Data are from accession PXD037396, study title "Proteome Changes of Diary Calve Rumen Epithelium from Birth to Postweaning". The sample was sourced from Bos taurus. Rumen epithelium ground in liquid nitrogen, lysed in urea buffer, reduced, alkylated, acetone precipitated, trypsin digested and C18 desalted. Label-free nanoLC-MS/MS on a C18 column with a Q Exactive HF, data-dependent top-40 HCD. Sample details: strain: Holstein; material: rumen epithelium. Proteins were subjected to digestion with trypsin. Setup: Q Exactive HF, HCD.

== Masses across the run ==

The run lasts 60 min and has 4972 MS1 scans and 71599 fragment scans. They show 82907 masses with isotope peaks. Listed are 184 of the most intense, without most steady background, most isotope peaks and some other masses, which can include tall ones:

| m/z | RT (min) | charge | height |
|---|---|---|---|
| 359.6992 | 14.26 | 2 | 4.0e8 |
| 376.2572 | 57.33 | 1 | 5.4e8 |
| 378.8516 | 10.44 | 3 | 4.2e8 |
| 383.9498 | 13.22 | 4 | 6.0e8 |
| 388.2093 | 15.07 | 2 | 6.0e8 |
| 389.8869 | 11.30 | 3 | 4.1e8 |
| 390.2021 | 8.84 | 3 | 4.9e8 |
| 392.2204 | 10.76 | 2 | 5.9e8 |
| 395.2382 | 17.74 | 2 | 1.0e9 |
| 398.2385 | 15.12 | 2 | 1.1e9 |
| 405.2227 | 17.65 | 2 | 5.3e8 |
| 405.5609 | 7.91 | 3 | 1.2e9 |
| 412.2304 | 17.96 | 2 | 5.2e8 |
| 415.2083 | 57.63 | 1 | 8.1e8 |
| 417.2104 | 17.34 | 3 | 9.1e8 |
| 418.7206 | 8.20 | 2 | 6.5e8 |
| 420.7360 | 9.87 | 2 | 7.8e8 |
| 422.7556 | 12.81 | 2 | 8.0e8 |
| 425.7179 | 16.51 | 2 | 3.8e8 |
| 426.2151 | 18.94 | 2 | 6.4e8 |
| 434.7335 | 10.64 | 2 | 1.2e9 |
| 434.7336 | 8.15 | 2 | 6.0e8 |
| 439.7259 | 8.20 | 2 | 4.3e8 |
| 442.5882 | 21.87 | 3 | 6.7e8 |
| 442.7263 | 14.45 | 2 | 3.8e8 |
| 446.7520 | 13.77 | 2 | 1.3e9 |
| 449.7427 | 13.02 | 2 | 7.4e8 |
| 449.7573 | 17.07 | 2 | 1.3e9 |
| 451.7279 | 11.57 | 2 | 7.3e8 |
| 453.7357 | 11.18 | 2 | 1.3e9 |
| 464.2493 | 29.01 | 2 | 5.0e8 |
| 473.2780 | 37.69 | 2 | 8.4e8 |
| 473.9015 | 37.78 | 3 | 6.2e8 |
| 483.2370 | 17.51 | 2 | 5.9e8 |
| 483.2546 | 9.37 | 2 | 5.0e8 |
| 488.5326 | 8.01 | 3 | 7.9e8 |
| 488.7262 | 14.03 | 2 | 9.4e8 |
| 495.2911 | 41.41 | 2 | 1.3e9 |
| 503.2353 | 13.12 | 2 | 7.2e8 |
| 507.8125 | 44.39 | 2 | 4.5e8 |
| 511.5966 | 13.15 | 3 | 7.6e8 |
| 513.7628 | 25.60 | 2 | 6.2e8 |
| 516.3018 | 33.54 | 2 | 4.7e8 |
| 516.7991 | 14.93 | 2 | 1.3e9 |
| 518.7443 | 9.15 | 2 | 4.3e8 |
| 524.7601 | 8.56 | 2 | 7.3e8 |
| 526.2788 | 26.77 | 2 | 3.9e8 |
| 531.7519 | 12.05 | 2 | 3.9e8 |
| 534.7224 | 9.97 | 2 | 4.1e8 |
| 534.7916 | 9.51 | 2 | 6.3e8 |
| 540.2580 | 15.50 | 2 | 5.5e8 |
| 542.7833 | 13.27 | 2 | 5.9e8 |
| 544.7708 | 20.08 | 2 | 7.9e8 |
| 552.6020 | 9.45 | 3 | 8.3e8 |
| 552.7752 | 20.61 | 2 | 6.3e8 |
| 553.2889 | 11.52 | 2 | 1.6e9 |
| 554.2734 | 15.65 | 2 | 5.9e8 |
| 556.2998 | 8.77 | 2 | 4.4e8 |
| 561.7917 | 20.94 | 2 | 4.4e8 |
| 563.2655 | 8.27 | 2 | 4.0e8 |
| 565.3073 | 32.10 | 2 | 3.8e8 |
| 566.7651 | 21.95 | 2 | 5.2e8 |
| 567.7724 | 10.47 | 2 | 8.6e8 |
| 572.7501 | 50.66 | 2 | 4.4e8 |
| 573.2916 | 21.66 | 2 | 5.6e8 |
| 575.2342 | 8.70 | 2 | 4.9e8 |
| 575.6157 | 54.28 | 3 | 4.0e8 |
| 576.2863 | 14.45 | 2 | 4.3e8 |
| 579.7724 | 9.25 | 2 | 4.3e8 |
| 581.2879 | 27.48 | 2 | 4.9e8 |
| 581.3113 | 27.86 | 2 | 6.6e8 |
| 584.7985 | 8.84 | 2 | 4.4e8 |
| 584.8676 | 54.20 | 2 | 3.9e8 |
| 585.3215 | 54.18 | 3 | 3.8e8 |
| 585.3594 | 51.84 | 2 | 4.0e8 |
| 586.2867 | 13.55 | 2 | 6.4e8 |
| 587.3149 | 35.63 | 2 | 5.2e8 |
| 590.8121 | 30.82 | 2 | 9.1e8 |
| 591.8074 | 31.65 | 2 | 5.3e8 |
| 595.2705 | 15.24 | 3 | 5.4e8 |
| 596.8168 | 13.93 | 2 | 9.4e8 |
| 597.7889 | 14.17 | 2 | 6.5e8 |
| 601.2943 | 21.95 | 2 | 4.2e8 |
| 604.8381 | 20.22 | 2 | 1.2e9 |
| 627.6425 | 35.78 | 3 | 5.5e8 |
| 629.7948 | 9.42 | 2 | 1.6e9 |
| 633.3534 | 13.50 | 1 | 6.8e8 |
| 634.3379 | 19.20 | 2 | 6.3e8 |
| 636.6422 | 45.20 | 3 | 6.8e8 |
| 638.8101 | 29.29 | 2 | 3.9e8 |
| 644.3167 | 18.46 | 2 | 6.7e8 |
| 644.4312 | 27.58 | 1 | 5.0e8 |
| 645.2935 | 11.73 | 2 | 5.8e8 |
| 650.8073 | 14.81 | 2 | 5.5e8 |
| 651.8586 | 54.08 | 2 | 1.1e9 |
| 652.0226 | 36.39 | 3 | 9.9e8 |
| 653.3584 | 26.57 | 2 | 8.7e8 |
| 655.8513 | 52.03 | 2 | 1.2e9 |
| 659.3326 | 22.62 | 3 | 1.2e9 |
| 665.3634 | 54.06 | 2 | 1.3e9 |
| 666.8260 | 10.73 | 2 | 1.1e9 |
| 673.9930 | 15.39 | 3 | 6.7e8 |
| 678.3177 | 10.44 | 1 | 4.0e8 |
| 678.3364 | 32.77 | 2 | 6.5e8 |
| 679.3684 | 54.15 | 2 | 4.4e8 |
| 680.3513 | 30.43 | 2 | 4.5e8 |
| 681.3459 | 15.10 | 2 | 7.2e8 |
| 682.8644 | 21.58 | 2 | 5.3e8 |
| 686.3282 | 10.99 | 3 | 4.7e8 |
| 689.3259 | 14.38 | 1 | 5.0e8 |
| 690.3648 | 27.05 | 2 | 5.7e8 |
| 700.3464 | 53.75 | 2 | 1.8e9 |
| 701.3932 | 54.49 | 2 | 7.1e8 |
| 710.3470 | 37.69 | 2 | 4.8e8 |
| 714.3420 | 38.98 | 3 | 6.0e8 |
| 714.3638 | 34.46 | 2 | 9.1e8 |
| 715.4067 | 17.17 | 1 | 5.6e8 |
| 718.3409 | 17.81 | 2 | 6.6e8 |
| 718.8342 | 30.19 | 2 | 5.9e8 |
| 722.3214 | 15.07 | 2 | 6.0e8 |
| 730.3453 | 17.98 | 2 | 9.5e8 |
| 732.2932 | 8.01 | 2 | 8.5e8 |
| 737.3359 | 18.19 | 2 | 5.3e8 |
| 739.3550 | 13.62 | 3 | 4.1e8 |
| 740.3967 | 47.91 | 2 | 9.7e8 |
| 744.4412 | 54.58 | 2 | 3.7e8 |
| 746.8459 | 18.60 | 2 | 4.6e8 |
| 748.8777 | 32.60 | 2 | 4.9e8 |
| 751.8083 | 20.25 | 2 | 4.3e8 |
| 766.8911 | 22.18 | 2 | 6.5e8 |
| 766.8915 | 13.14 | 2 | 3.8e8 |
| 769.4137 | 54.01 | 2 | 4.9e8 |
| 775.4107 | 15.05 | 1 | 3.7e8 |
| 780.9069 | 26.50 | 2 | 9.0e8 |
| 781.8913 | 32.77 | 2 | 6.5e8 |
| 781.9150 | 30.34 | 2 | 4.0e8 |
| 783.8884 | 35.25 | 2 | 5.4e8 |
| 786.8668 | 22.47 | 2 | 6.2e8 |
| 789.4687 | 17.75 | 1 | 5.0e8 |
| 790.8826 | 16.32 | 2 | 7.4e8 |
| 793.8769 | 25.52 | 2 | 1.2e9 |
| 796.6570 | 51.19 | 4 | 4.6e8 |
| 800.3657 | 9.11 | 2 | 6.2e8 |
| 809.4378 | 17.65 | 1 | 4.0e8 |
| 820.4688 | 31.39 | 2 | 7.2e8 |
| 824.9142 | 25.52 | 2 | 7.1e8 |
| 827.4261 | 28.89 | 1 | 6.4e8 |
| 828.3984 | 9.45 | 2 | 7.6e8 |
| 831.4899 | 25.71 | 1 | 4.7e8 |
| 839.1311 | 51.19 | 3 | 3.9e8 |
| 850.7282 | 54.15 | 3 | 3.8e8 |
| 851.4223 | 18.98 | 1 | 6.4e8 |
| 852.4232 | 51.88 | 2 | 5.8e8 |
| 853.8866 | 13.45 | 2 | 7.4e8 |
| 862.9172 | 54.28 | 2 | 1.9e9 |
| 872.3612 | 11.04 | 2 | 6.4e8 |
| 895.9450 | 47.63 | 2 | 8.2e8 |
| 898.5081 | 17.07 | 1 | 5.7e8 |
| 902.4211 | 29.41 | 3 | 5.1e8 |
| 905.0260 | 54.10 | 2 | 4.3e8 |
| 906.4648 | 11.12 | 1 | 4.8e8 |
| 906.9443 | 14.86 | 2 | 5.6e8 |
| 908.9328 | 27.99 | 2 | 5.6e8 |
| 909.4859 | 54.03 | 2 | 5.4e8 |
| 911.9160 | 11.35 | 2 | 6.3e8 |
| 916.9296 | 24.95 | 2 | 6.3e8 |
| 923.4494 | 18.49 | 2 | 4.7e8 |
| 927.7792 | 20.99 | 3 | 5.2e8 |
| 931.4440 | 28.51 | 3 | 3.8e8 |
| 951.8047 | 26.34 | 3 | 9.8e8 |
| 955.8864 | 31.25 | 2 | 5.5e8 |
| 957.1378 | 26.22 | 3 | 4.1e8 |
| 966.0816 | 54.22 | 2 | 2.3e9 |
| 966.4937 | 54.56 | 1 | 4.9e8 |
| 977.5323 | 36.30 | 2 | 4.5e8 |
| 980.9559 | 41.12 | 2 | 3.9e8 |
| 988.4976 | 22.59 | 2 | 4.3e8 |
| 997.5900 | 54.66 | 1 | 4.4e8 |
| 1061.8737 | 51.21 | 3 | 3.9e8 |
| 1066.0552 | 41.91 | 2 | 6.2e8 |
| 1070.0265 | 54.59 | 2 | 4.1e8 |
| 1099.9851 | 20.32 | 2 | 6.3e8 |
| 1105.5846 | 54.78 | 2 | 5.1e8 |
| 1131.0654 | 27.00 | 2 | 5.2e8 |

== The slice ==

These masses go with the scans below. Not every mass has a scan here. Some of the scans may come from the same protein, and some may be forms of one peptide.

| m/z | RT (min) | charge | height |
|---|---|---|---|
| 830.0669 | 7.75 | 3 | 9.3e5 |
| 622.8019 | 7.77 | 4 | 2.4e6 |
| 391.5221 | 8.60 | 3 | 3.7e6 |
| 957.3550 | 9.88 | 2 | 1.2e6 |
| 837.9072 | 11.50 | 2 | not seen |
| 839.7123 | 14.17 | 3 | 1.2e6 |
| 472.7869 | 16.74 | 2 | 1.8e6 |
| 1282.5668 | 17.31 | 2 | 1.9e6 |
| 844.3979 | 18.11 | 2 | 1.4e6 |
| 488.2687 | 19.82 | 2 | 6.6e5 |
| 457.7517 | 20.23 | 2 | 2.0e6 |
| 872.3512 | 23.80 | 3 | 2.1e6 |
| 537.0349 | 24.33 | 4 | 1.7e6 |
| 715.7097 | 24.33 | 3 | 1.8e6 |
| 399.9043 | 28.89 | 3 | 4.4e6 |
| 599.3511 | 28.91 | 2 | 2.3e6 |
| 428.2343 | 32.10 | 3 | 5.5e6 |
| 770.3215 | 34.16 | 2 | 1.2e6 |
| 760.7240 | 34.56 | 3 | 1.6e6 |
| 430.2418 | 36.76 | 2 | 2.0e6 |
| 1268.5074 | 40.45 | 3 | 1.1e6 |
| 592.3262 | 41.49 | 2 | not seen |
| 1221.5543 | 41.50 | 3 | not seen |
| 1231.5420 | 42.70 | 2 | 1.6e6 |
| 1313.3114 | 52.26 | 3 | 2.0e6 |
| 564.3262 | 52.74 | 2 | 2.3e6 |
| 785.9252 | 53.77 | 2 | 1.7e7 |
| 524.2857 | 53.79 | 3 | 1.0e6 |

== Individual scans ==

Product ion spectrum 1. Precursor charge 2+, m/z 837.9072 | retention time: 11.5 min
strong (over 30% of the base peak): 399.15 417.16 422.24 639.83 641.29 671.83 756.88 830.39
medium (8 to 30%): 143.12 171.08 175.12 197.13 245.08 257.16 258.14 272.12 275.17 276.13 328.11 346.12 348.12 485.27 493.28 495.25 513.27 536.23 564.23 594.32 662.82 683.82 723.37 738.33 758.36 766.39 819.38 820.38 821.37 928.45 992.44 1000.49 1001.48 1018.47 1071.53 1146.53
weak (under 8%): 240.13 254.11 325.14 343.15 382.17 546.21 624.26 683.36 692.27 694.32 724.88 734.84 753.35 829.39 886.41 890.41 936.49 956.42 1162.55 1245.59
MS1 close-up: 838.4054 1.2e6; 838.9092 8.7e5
Likeliest peptide: KTEAVQQAC[+57.0215]NQELR (prob. 90%)
Protein: DNA fragmentation factor subunit alpha (DFFA, Q0VC37)
Fragment assignments: {"175.12": "y1", "1146.53": "y9", "819.38": "y6", "1018.47": "y8", "1245.59": "y10", "890.41": "y7", "829.39": "p-NH3^2", "694.32": "b12^2"}

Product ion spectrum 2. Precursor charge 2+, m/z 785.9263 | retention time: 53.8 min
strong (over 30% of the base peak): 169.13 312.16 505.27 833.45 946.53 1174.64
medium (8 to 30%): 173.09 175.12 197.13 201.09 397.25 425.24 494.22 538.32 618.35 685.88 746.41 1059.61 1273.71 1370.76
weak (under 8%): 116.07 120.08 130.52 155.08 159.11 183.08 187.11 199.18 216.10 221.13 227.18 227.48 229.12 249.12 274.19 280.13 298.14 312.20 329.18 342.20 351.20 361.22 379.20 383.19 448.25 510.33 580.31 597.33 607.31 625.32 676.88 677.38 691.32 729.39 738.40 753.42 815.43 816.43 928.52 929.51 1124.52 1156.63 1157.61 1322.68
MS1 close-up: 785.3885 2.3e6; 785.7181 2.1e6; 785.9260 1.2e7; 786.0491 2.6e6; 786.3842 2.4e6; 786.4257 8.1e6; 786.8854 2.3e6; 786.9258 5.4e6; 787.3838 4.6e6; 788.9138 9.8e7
Likeliest peptide: EAPVDLLSQIGSSVR (prob. 99%)
Protein: Transmembrane protein 109 (TMEM109, Q29RH9)
Fragment assignments: {"833.45": "y8", "312.16": "int PVD", "946.53": "y9", "1174.64": "y11", "169.13": "int PV-CO", "505.27": "y5", "1059.61": "y10", "425.24": "int PVDL", "746.41": "y7", "618.35": "y6", "494.22": "b5-H2O", "197.13": "int PV", "1273.71": "y12", "175.12": "y1", "1370.76": "y13", "173.09": "a2", "538.32": "int PVDLL", "685.88": "y13^2", "201.09": "b2", "625.32": "b6", "448.25": "y4", "607.31": "b6-H2O", "280.13": "b3-H2O", "816.43": "y8-NH3", "183.08": "b2-H2O", "298.14": "b3", "1157.61": "y11-NH3", "361.22": "y3", "677.38": "y13-NH3^2", "229.12": "int DL", "379.20": "b4-H2O", "929.51": "y9-NH3", "729.39": "y7-NH3", "383.19": "int APVD", "738.40": "b7", "815.43": "y8-H2O", "676.88": "y13-H2O^2", "329.18": "int LSQ", "187.11": "int SV", "1156.63": "y11-H2O", "159.11": "int SV-CO", "274.19": "y2", "342.20": "int DLL", "928.52": "y9-H2O", "216.10": "int SQ"}

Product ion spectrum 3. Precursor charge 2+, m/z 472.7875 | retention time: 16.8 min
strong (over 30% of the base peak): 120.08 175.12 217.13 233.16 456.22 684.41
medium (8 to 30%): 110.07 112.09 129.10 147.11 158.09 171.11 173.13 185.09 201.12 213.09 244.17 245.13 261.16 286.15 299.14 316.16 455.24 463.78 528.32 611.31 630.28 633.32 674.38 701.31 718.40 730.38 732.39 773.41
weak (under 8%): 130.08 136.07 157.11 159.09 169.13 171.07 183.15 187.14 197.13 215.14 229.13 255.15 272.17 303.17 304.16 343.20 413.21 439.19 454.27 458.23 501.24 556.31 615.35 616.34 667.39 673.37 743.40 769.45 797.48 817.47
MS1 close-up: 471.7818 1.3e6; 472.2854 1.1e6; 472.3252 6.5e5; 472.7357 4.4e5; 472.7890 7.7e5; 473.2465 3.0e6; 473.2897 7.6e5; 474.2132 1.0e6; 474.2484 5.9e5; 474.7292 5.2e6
Likeliest peptide: FLGVQRPK (prob. 90%)
Protein: MYB binding protein 1a (MYBBP1A, E1BKX3)
Fragment assignments: {"684.41": "y6", "233.16": "a2", "120.08": "F immonium", "129.10": "y1-H2O", "147.11": "y1", "463.78": "p-H2O^2", "261.16": "b2", "244.17": "y2", "528.32": "y4", "112.09": "R-NH3 immonium", "130.08": "y1-NH3", "667.39": "y6-NH3"}

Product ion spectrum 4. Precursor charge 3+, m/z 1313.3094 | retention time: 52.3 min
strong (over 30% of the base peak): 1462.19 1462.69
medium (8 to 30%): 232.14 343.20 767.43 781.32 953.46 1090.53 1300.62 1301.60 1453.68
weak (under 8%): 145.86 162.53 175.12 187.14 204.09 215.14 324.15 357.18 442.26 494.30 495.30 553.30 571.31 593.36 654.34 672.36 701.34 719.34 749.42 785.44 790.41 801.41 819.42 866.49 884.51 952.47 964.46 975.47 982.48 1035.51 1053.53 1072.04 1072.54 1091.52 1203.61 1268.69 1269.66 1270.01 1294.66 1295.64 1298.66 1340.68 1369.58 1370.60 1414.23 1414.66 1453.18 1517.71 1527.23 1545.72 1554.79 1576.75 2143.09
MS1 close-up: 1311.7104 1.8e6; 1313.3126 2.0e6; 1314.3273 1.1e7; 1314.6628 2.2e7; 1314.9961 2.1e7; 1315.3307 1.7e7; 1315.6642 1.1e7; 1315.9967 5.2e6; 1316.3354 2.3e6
Likeliest peptide: TLQVETLVEPPEPC[+57.0215]AEPATFGDTLHIHYSGSLVDGR picked at isotope +2 (prob. 99%)
Protein: Peptidyl-prolyl cis-trans isomerase FKBP11 (FKBP11, Q2YDL5)
Fragment assignments: {"1462.69": "y27^2 iso1", "1462.19": "y27^2", "232.14": "y2", "1090.53": "y10", "1453.68": "y27-NH3^2", "767.43": "b7-H2O", "343.20": "b3", "1300.62": "y24^2", "953.46": "y9", "1576.75": "b14-NH3", "785.44": "b7", "1517.71": "y28-H2O^2", "1072.54": "y20^2 iso1", "654.34": "b6-H2O", "1554.79": "y14", "571.31": "b5", "790.41": "y8", "175.12": "y1", "215.14": "b2", "672.36": "b6", "2143.09": "y20", "884.51": "b8", "866.49": "b8-H2O", "187.14": "a2", "1340.68": "y12", "553.30": "b5-H2O", "442.26": "b4", "1203.61": "y11", "357.18": "int QVE", "1453.18": "y27-H2O^2", "324.15": "int EPP", "1072.04": "y20^2"}

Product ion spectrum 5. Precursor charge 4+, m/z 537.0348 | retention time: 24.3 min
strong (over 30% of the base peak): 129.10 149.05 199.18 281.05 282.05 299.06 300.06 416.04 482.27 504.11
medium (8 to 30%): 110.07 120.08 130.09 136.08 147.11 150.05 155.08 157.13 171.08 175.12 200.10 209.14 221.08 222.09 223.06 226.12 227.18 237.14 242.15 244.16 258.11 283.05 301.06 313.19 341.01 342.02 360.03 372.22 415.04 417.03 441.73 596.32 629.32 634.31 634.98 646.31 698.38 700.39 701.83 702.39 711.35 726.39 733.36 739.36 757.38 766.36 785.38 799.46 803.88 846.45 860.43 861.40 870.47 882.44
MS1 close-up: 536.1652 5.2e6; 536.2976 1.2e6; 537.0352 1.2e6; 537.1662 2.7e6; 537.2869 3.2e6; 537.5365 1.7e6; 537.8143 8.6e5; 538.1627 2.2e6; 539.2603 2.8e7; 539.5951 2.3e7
Likeliest peptide: LLQALGQHYNHLQEQPQK (prob. 99%)
Protein: MYB binding protein 1a (MYBBP1A, E1BKX3)
Fragment assignments: {"199.18": "a2", "482.27": "y4-H2O", "129.10": "y1-H2O", "372.22": "y3", "147.11": "y1", "110.07": "H immonium", "227.18": "b2", "757.38": "y6", "739.36": "y6-H2O", "634.31": "y10-NH3^2", "629.32": "y5", "803.88": "y13^2", "136.08": "Y immonium", "711.35": "y11^2", "860.43": "y14^2", "870.47": "y7", "130.09": "y1-NH3"}

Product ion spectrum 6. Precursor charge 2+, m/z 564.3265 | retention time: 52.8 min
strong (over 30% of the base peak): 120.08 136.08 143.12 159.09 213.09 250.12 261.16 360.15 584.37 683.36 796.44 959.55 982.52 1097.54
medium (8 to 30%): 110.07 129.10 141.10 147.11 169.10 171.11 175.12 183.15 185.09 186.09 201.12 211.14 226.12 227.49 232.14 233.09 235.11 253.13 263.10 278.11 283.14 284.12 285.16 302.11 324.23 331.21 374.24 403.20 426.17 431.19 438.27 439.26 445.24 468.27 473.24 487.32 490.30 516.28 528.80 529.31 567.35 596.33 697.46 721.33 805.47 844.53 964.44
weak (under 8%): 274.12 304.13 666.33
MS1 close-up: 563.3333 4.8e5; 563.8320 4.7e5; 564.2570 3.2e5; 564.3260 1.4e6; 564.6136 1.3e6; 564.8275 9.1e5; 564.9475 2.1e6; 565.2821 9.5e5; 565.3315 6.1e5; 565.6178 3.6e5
Likeliest peptide: APDFLPLLNK (prob. 99%)
Protein: Protein XRP2 (RP2, A7Z024)
Fragment assignments: {"584.37": "y5", "120.08": "F immonium", "360.15": "int PDF", "959.55": "y8", "261.16": "y2", "697.46": "y6", "374.24": "y3", "141.10": "a2", "528.80": "y9^2", "844.53": "y7", "284.12": "b3", "473.24": "int PDFL", "403.20": "a4", "129.10": "y1-H2O", "169.10": "b2", "324.23": "int LPL", "147.11": "y1", "438.27": "int PLLN", "487.32": "y4", "567.35": "y5-NH3", "431.19": "b4"}
Likely co-fragmented peptide: VANYFDWISQHVGR, 3+, precursor 564.61. Ions: b2 171.11, y1 175.12, b3 285.16, y3 331.21, y5 596.33, y6 683.36, y7 796.44, y8 982.52, y9 1097.54

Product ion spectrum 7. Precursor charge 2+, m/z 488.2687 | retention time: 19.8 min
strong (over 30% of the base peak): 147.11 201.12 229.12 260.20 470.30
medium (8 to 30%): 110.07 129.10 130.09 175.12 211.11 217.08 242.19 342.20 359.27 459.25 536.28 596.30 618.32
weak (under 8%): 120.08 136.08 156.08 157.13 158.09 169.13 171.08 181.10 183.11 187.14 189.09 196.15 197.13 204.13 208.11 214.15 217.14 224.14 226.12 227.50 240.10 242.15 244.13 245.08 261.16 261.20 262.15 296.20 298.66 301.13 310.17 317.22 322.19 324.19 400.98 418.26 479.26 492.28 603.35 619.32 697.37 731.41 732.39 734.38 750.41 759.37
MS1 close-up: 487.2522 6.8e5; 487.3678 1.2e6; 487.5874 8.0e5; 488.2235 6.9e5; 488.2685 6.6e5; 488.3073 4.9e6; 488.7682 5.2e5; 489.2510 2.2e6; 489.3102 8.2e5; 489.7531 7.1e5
Likeliest peptide: QLMGQTLGK (prob. 99%)
Protein: MYB binding protein 1a (MYBBP1A, E1BKX3)
Fragment assignments: {"147.11": "y1", "201.12": "y4-NH3^2", "129.10": "y1-H2O", "130.09": "y1-NH3", "734.38": "y7", "204.13": "y2", "479.26": "p-H2O^2", "214.15": "a2", "603.35": "y6", "317.22": "y3", "418.26": "y4", "242.15": "b2", "224.14": "b2-H2O"}

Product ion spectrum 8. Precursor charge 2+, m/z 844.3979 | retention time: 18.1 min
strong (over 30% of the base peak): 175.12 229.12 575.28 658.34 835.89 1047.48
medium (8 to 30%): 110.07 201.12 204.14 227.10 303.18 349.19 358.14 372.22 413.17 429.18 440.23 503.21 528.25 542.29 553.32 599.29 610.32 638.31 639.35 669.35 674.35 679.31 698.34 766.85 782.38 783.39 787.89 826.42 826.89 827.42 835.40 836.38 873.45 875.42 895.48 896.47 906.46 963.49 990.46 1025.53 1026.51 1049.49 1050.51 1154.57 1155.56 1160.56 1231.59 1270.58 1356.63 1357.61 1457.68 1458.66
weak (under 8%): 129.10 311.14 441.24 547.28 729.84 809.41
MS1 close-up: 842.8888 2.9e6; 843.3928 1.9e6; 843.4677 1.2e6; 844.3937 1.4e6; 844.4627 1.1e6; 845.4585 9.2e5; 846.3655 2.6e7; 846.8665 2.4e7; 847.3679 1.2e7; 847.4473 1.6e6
Likeliest peptide: EAQQALGN[+0.9840]AAADATEAR (prob. 90%)
Protein: Laminin subunit gamma-1 (LAMC1, F1MD77)
Fragment assignments: {"835.89": "p-NH3^2", "1047.48": "y11", "175.12": "y1", "875.42": "y9", "1160.56": "y12", "1231.59": "y13", "835.40": "p-H2O^2", "990.46": "y10", "528.25": "b5", "698.34": "b7", "311.14": "b3-H2O", "547.28": "y5"}

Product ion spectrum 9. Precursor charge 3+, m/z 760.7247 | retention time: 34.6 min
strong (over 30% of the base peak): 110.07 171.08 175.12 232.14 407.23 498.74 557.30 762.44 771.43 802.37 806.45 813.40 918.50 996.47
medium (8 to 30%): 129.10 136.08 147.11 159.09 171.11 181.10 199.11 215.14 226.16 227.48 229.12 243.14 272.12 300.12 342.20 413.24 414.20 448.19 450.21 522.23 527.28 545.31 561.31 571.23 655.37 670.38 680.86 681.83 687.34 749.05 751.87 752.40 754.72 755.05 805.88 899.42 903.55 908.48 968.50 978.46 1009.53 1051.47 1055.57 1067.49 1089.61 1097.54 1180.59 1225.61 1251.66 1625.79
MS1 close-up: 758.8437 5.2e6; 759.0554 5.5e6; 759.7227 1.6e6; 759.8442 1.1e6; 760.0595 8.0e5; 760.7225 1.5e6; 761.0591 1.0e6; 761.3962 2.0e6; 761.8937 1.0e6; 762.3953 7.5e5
Likeliest peptide: KPTSQIPESEQHFTLPLDGR (prob. 99%)
Protein: MYB binding protein 1a (MYBBP1A, E1BKX3)
Fragment assignments: {"557.30": "y5", "232.14": "y2", "110.07": "H immonium", "771.43": "y7", "918.50": "y8", "175.12": "y1", "813.40": "y14^2", "655.37": "b6", "1225.61": "b11", "1625.79": "y14", "226.16": "b2", "1055.57": "y9", "527.28": "int PTSQI", "968.50": "b9", "755.05": "p-NH3^3", "670.38": "y6", "414.20": "int PTSQ", "681.83": "b12^2", "1097.54": "b10", "199.11": "b4-NH3^2", "805.88": "b14^2", "754.72": "p-H2O^3"}

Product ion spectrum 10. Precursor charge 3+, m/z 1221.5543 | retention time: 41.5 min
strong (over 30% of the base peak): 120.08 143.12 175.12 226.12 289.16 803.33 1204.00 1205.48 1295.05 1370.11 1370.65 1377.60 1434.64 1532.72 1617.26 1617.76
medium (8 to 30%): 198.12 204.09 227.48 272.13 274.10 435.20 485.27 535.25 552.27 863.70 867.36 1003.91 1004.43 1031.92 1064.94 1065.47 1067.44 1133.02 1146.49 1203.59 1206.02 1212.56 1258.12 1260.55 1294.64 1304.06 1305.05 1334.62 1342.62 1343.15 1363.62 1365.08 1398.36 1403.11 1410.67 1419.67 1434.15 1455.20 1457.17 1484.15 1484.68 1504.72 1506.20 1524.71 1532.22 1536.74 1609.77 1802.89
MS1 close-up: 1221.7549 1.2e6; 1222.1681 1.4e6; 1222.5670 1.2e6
Likeliest peptide: no reliable match

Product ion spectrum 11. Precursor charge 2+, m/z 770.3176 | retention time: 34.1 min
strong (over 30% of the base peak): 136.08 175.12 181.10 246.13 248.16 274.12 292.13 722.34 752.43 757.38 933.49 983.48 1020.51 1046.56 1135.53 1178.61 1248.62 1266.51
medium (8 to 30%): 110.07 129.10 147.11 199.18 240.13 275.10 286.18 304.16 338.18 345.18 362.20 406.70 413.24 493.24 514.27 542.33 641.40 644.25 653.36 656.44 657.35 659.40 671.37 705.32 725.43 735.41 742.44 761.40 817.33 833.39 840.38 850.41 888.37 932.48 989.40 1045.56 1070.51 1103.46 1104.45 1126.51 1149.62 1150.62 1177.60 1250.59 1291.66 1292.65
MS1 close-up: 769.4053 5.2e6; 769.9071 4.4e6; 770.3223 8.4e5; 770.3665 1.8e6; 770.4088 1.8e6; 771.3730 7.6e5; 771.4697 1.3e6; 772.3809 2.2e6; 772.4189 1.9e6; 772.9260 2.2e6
Likeliest peptide: C[+57.0215]IYNTAGFYC[+57.0215]DR (prob. 99%)
Protein: Laminin subunit gamma-1 (LAMC1, F1MD77)
Fragment assignments: {"246.13": "a2", "136.08": "Y immonium", "175.12": "y1", "1266.51": "y10", "274.12": "b2", "817.33": "y6", "888.37": "y7", "1103.46": "y9", "989.40": "y8"}
Likely co-fragmented peptide: LLREYQELMNTK, 2+, precursor 769.40. Ions: y1 147.11, y2 248.16, y3 362.20, y4 493.24, b7 932.48, b8 1045.56

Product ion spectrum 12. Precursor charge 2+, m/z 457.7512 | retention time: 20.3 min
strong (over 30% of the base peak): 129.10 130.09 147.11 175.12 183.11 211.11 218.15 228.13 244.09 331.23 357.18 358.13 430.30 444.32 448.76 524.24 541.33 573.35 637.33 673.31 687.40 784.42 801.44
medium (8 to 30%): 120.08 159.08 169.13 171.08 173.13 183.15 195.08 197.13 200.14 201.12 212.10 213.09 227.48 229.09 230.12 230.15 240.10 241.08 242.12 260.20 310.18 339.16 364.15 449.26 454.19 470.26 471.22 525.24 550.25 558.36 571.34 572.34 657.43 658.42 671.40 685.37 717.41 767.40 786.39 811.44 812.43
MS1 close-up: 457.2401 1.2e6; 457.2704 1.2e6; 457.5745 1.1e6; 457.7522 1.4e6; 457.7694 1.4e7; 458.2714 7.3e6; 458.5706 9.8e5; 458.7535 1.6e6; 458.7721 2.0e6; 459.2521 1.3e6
Likeliest peptide: QDIGGLSPK (prob. 25%); else KLSFEYK (prob. 15%)
The evidence is split between these peptides.
Protein: Gamma-aminobutyric acid receptor subunit alpha-3 (GABRA3, P10064), if the peptide is right
Fragment assignments for the first candidate: {"147.11": "y1", "129.10": "y1-H2O", "357.18": "b3", "244.09": "b2", "130.09": "y1-NH3", "471.22": "b5", "454.19": "b5-NH3", "671.40": "y7", "339.16": "b3-H2O"}

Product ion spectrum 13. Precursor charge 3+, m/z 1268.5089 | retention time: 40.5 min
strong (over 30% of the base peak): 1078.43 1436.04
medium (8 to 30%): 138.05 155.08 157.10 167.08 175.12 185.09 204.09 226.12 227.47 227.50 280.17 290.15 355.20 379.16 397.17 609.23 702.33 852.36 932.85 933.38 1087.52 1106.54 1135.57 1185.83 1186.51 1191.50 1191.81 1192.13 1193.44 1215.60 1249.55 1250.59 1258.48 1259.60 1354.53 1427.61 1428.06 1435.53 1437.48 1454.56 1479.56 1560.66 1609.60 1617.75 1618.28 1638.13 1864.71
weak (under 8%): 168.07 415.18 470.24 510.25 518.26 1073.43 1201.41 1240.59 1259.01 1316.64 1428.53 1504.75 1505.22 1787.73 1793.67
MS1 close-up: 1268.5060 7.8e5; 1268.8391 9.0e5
Likeliest peptide: ETPSLGPYSPC[+57.0215]VLC[+57.0215]TC[+57.0215]N[+0.9840]GHSETC[+57.0215]DPESGVC[+57.0215]NC[+57.0215]R picked at isotope +2 (prob. 85%)
Protein: Laminin subunit gamma-1 (LAMC1, F1MD77)
Fragment assignments: {"1078.43": "y9", "1436.04": "y24^2 iso1", "175.12": "y1", "852.36": "y7", "397.17": "b4-H2O", "1435.53": "y24^2", "1193.44": "y10", "1864.71": "y16", "1454.56": "y12", "932.85": "y16^2", "609.23": "y4", "355.20": "int PSLG", "470.24": "int PC[+57.0215]VL", "415.18": "b4", "510.25": "b5-H2O"}

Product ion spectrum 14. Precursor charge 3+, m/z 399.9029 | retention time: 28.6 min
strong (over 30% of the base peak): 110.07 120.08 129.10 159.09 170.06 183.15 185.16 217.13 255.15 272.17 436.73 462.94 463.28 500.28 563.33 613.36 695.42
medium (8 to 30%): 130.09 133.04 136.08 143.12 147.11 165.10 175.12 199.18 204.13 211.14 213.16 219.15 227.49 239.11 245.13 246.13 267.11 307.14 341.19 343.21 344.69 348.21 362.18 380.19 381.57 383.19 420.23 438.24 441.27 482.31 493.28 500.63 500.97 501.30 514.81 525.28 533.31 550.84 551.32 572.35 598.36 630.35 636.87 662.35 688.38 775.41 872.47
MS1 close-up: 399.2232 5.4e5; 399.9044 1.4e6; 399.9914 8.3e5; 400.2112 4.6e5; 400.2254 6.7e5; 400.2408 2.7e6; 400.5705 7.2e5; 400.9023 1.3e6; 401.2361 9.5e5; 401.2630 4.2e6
Likeliest peptide: VIIPSHLAYGK (prob. 99%)
Protein: Peptidyl-prolyl cis-trans isomerase FKBP11 (FKBP11, Q2YDL5)
Fragment assignments: {"110.07": "H immonium", "185.16": "a2", "129.10": "y1-H2O", "436.73": "y8^2", "147.11": "y1", "872.47": "y8", "493.28": "y9^2", "438.24": "y4", "204.13": "y2", "551.32": "y5", "213.16": "b2", "775.41": "y7", "344.69": "y6^2", "688.38": "y6", "130.09": "y1-NH3", "136.08": "Y immonium"}

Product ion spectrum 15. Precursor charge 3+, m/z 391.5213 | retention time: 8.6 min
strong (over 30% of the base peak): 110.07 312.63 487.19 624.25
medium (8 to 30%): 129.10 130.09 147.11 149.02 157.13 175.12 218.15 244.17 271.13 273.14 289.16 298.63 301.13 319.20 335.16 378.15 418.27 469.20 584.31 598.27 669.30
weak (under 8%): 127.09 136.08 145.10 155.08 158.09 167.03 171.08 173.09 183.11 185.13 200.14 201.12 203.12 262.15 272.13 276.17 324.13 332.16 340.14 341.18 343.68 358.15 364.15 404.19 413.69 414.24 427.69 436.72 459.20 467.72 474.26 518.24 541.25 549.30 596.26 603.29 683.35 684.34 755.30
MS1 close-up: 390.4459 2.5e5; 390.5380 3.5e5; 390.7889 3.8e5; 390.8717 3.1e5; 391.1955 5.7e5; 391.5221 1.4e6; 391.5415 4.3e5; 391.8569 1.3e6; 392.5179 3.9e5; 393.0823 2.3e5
Likeliest peptide: HYGEHMVTAK (prob. 99%)
Protein: MYB binding protein 1a (MYBBP1A, E1BKX3)
Fragment assignments: {"110.07": "H immonium", "312.63": "b5^2", "624.25": "b5", "487.19": "b4", "147.11": "y1", "129.10": "y1-H2O", "378.15": "b6^2", "130.09": "y1-NH3", "301.13": "b2", "319.20": "y3", "469.20": "b8-H2O^2", "218.15": "y2", "273.14": "a2", "418.27": "y4", "549.30": "y5", "136.08": "Y immonium", "459.20": "a4", "155.08": "int TA-H2O", "596.26": "a5", "427.69": "b7^2", "324.13": "int GEH", "755.30": "b6", "201.12": "y2-NH3", "340.14": "b3-H2O", "358.15": "b3", "343.68": "y6^2", "173.09": "int TA", "145.10": "int TA-CO", "436.72": "y8^2", "200.14": "y2-H2O", "518.24": "y9^2", "332.16": "int MVT"}

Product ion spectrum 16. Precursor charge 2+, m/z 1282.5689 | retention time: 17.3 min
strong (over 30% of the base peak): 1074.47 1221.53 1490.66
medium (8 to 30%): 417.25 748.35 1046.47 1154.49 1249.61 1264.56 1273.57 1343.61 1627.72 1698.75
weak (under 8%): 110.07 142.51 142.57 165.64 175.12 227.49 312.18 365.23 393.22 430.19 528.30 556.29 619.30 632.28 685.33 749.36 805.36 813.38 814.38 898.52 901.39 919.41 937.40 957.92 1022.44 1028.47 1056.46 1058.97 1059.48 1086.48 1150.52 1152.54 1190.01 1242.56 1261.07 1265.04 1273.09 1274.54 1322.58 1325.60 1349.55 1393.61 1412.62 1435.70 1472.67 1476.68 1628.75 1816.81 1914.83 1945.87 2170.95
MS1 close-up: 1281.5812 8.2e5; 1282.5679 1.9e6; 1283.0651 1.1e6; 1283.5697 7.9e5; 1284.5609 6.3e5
Likeliest peptide: SSSSVTTSEAHPATPSSSDESDLER (prob. 99%)
Protein: Vasodilator-stimulated phosphoprotein (VASP, Q2TA49)
Fragment assignments: {"1490.66": "y14", "1074.47": "b11", "1221.53": "y11", "1273.57": "p-H2O^2", "1046.47": "a11", "748.35": "y6", "1627.72": "y15", "417.25": "y3", "1343.61": "b14", "1698.75": "y16", "1242.56": "b13", "1322.58": "y12", "175.12": "y1", "1058.97": "y20^2", "430.19": "b5-H2O", "1325.60": "b14-H2O", "919.41": "b10-H2O", "1472.67": "y14-H2O", "619.30": "y5", "814.38": "y15^2", "805.36": "y15-H2O^2", "937.40": "b10", "1816.81": "b19", "110.07": "H immonium", "1056.46": "b11-H2O", "1393.61": "y13", "632.28": "b7-H2O", "1914.83": "y18", "957.92": "y18^2"}

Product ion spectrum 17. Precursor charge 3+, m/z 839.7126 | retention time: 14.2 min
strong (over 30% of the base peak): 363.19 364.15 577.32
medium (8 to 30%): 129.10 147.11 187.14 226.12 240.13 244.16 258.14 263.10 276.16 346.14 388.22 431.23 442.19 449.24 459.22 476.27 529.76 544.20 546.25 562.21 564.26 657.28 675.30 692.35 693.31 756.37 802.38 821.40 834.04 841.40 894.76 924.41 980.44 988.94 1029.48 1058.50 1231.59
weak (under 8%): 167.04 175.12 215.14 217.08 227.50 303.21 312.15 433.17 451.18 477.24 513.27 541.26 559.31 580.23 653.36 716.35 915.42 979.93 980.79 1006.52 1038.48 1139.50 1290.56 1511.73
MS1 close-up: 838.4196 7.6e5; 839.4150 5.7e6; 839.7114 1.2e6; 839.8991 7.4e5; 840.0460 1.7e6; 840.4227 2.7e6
Likeliest peptide: [-17.0265]-QKSDVEEDGDTVSQEEDDRKPK (prob. 90%)
Protein: Calnexin (CANX, A7Z066)
Fragment assignments: {"988.94": "y17^2", "442.19": "b4", "240.13": "b2", "147.11": "y1", "129.10": "y1-H2O", "1231.59": "y10", "802.38": "y14^2", "244.16": "y2", "924.41": "y16^2", "980.44": "y17-H2O^2 iso1", "513.27": "a5", "716.35": "y12^2", "541.26": "b5", "1139.50": "y20^2", "1038.48": "y18^2", "915.42": "y16-H2O^2", "979.93": "y17-H2O^2"}

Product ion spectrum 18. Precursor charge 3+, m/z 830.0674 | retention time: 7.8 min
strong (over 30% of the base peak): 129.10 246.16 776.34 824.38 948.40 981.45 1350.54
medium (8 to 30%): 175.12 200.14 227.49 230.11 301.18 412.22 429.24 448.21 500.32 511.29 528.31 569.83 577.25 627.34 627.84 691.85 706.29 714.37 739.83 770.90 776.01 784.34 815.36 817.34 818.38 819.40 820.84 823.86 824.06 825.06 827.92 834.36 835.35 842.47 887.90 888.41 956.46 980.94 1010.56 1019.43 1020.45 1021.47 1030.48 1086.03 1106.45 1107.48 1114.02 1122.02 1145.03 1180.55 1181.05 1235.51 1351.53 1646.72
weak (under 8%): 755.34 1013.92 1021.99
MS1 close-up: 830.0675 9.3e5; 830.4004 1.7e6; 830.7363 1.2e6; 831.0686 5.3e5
Likeliest peptide: KATQVGEKPAKDESANQEESDAR (prob. 99%)
Protein: Vasodilator-stimulated phosphoprotein (VASP, Q2TA49)
Fragment assignments: {"246.16": "y2", "824.38": "p-NH3^3", "1350.54": "y12", "981.45": "y18^2 iso1", "948.40": "y8", "1106.45": "y10", "980.94": "y18^2", "569.83": "b11^2", "706.29": "y6", "834.36": "y7", "1122.02": "b21^2", "1019.43": "y9", "528.31": "b5", "301.18": "b3", "1235.51": "y11", "1145.03": "y21^2", "577.25": "y5", "1181.05": "y22^2 iso1", "714.37": "b7", "1030.48": "y19^2", "1646.72": "y15", "448.21": "y4", "823.86": "y15^2", "412.22": "b4-NH3", "842.47": "b8", "770.90": "b15^2", "175.12": "y1", "1021.47": "y19-H2O^2", "824.06": "p-H2O^3", "1180.55": "y22^2", "815.36": "y15-NH3^2", "627.84": "b12^2 iso1", "887.90": "y16^2", "200.14": "b2", "230.11": "int TQ", "691.85": "b13^2", "511.29": "b5-NH3", "819.40": "b16-NH3^2", "627.34": "b12^2", "739.83": "y13^2", "817.34": "y7-NH3", "827.92": "b16^2", "429.24": "b4", "956.46": "b18^2", "500.32": "a5", "1010.56": "b10"}

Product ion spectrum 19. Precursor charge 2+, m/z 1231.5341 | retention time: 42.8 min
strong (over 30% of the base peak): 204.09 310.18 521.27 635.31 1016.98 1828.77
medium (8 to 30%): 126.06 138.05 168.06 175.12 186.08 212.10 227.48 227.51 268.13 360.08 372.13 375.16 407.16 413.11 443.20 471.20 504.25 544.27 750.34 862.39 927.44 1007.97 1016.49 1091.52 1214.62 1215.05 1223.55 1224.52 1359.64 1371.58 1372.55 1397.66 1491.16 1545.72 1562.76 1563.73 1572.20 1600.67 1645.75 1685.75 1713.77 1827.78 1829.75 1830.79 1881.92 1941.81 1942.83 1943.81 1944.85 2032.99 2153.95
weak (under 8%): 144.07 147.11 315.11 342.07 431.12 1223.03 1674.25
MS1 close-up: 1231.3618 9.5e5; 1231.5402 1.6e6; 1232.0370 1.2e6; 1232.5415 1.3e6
Likeliest peptide: C[+39.9949]ESAPGC[+57.0215]GVWQRPMIDNPNYK (prob. 40%)
Protein: Calnexin (CANX, A7Z066), if the peptide is right
Fragment assignments: {"521.27": "y4", "1016.98": "y17^2 iso1", "635.31": "y5", "310.18": "y2", "1827.78": "b16", "471.20": "int PGC[+57.0215]GV", "1016.49": "y17^2", "1941.81": "b17", "504.25": "y4-NH3", "1007.97": "y17-NH3^2", "413.11": "b4-H2O", "1371.58": "b12", "360.08": "b3", "750.34": "y6", "1091.52": "y9", "372.13": "int PGC[+57.0215]G", "342.07": "b3-H2O", "315.11": "int PGC[+57.0215]", "1223.03": "p-NH3^2", "431.12": "b4", "147.11": "y1"}

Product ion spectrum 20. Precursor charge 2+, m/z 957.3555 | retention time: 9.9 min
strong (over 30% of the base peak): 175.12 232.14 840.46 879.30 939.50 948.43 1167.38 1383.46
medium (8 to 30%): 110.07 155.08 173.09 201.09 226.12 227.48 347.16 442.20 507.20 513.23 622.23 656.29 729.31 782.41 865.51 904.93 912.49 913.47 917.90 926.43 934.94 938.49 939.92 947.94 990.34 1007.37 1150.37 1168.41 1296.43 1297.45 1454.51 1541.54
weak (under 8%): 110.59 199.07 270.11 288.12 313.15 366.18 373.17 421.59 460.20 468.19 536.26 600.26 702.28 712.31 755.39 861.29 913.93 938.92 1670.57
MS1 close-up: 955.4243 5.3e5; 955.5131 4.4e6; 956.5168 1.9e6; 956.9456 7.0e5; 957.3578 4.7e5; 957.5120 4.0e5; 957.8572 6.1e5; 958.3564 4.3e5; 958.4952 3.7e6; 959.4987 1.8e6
Likeliest peptide: ATAESASEC[+57.0215]QPC[+57.0215]DC[+57.0215]N[+0.9840]GR (prob. 99%)
Protein: Laminin subunit gamma-1 (LAMC1, F1MD77)
Fragment assignments: {"879.30": "y7", "232.14": "y2", "1383.46": "y11", "1167.38": "y9", "175.12": "y1", "1296.43": "y10", "226.12": "b3-H2O", "507.20": "y4", "1541.54": "y13", "1454.51": "y12", "347.16": "y3", "1007.37": "y8", "990.34": "y8-NH3", "173.09": "b2", "155.08": "b2-H2O", "201.09": "int AE", "513.23": "b6-H2O", "622.23": "y5", "442.20": "b5-H2O", "729.31": "b8-H2O", "1150.37": "y9-NH3", "600.26": "b7-H2O", "1670.57": "y14", "861.29": "y7-H2O", "373.17": "b4", "460.20": "b5"}

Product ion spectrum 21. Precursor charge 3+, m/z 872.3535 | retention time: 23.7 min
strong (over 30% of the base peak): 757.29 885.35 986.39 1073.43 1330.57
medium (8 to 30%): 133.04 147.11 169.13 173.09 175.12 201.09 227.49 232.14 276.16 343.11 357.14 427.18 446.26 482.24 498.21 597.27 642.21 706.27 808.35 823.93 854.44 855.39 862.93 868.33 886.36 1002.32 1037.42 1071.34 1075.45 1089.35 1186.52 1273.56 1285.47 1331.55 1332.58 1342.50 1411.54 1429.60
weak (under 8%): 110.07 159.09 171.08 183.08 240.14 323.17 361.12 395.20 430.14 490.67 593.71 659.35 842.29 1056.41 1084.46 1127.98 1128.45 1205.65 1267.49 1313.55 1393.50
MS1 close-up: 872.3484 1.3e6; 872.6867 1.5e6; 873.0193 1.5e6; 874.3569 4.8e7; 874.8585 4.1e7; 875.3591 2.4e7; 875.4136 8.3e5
Likeliest peptide: EAC[+57.0215]SPC[+57.0215]HC[+57.0215]SPVGSLSTQC[+57.0215]DSYGR (prob. 99%)
Protein: Laminin subunit gamma-1 (LAMC1, F1MD77)
Fragment assignments: {"1073.43": "y9", "757.29": "y6", "1330.57": "y12", "986.39": "y8", "885.35": "y7", "482.24": "y4", "1089.35": "b9", "1071.34": "b9-H2O", "1186.52": "y10", "597.27": "y5", "1273.56": "y11", "175.12": "y1", "133.04": "C(cam) immonium", "1411.54": "b13-H2O", "232.14": "y2", "343.11": "b3-H2O", "706.27": "b13-H2O^2", "868.33": "y7-NH3", "642.21": "int PC[+57.0215]HC[+57.0215]S", "1075.45": "y19-H2O^2", "173.09": "a2", "1285.47": "b11", "201.09": "b2", "1002.32": "b8", "1342.50": "b12", "430.14": "b4-H2O", "395.20": "y3", "183.08": "b2-H2O", "110.07": "H immonium", "1267.49": "b11-H2O", "1056.41": "y9-NH3", "593.71": "b10^2", "361.12": "b3", "842.29": "b7", "1127.98": "y20^2", "1313.55": "y12-NH3", "1084.46": "y19^2"}

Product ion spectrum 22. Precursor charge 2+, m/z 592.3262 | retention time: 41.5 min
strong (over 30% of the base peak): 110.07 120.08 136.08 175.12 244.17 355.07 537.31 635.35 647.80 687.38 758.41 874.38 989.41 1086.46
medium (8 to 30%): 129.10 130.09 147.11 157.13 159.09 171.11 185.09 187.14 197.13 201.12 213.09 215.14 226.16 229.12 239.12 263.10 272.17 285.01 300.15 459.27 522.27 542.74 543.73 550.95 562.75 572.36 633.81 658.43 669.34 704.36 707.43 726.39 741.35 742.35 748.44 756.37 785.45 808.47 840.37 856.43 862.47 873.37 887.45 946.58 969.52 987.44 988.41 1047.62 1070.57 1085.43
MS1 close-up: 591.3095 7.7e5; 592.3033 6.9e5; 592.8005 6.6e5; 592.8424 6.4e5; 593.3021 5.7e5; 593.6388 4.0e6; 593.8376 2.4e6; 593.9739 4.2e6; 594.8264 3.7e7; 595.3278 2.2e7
Likeliest peptide: FDLTGIPPAPR (prob. 80%)
Protein: Endoplasmic reticulum chaperone BiP (HSPA5, Q0VCX2) (or a close relative), if the peptide is right
Fragment assignments: {"537.31": "y5", "175.12": "y1", "120.08": "F immonium", "707.43": "y7", "726.39": "b7-H2O", "272.17": "y2", "263.10": "b2", "808.47": "y8"}

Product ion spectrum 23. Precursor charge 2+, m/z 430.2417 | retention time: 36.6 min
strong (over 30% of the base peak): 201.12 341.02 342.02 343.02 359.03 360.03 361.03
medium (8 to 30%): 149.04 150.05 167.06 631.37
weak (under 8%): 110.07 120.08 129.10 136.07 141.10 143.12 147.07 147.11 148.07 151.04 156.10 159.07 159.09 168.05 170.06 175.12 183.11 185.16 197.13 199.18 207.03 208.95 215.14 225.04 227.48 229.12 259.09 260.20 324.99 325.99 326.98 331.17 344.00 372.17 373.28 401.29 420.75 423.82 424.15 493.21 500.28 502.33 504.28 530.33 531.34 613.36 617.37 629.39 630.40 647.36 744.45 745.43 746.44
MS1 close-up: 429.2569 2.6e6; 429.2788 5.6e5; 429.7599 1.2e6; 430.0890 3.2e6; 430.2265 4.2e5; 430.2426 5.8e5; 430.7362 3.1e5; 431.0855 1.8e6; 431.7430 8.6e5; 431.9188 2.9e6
Likeliest peptide: DIEEILK (prob. 90%)
Protein: Laminin subunit gamma-1 (LAMC1, F1MD77)
Fragment assignments: {"201.12": "a2", "631.37": "y5", "260.20": "y2", "147.11": "y1", "229.12": "b2", "502.33": "y4", "129.10": "y1-H2O", "613.36": "y5-H2O", "744.45": "y6", "373.28": "y3"}

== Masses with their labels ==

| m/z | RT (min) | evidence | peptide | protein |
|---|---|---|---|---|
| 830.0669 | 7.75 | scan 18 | KATQVGEKPAKDESANQEESDAR | VASP |
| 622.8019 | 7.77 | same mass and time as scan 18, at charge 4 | KATQVGEKPAKDESANQEESDAR | VASP |
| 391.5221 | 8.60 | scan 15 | HYGEHMVTAK | MYBBP1A |
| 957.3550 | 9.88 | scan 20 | ATAESASEC[+57.0215]QPC[+57.0215]DC[+57.0215]N[+0.9840]GR | LAMC1 |
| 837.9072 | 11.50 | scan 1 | KTEAVQQAC[+57.0215]NQELR | DFFA |
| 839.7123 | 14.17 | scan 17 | [-17.0265]-QKSDVEEDGDTVSQEEDDRKPK | CANX |
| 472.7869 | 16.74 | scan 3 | FLGVQRPK | MYBBP1A |
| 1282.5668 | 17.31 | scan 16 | SSSSVTTSEAHPATPSSSDESDLER | VASP |
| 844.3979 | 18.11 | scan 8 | EAQQALGN[+0.9840]AAADATEAR | LAMC1 |
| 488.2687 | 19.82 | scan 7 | QLMGQTLGK | MYBBP1A |
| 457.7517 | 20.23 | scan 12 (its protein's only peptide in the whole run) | QDIGGLSPK (only a guess) | GABRA3, if the peptide is right (rests on one peptide) |
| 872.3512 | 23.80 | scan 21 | EAC[+57.0215]SPC[+57.0215]HC[+57.0215]SPVGSLSTQC[+57.0215]DSYGR | LAMC1 |
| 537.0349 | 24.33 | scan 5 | LLQALGQHYNHLQEQPQK | MYBBP1A |
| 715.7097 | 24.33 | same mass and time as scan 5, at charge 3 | LLQALGQHYNHLQEQPQK | MYBBP1A |
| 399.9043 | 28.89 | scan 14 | VIIPSHLAYGK | FKBP11 |
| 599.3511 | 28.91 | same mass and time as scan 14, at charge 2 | VIIPSHLAYGK | FKBP11 |
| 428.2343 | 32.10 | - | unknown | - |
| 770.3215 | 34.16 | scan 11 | C[+57.0215]IYNTAGFYC[+57.0215]DR | LAMC1 |
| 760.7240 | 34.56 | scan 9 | KPTSQIPESEQHFTLPLDGR | MYBBP1A |
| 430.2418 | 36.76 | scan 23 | DIEEILK | LAMC1 |
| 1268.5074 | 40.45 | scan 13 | ETPSLGPYSPC[+57.0215]VLC[+57.0215]TC[+57.0215]N[+0.9840]GHSETC[+57.0215]DPESGVC[+57.0215]NC[+57.0215]R picked at isotope +2 | LAMC1 |
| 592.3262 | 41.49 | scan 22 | FDLTGIPPAPR (uncertain) | HSPA5 (or a close relative), if the peptide is right |
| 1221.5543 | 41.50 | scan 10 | unknown | - |
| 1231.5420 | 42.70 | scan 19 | C[+39.9949]ESAPGC[+57.0215]GVWQRPMIDNPNYK (only a guess) | CANX, if the peptide is right |
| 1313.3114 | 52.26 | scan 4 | TLQVETLVEPPEPC[+57.0215]AEPATFGDTLHIHYSGSLVDGR picked at isotope +2 | FKBP11 |
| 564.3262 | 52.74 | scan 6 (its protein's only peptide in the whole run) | APDFLPLLNK | RP2 (rests on one peptide) |
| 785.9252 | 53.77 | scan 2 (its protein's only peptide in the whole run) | EAPVDLLSQIGSSVR | TMEM109 (rests on one peptide) |
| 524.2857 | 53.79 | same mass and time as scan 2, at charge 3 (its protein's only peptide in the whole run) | EAPVDLLSQIGSSVR | TMEM109 (rests on one peptide) |

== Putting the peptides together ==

- Scans 3, 5, 7, 9 and 15: 5 peptides of MYB binding protein 1a (MYBBP1A, E1BKX3). These scans cover residues 166-183, 336-345, 493-512, 1067-1075 and 1158-1165 of its 1353 residues.
- Scans 4 and 14: 2 peptides of Peptidyl-prolyl cis-trans isomerase FKBP11 (FKBP11, Q2YDL5). These scans cover residues 39-74 and 113-123 of its 203 residues.
- Scans 8, 11, 13, 20, 21 and 23: 6 peptides of Laminin subunit gamma-1 (LAMC1, F1MD77). These scans cover residues 330-346, 392-414, 710-742, 851-862, 1406-1422 and 1577-1583 of its 1608 residues.
- Scans 16 and 18: 2 peptides of Vasodilator-stimulated phosphoprotein (VASP, Q2TA49). These scans cover residues 279-301 and 325-349 of its 383 residues.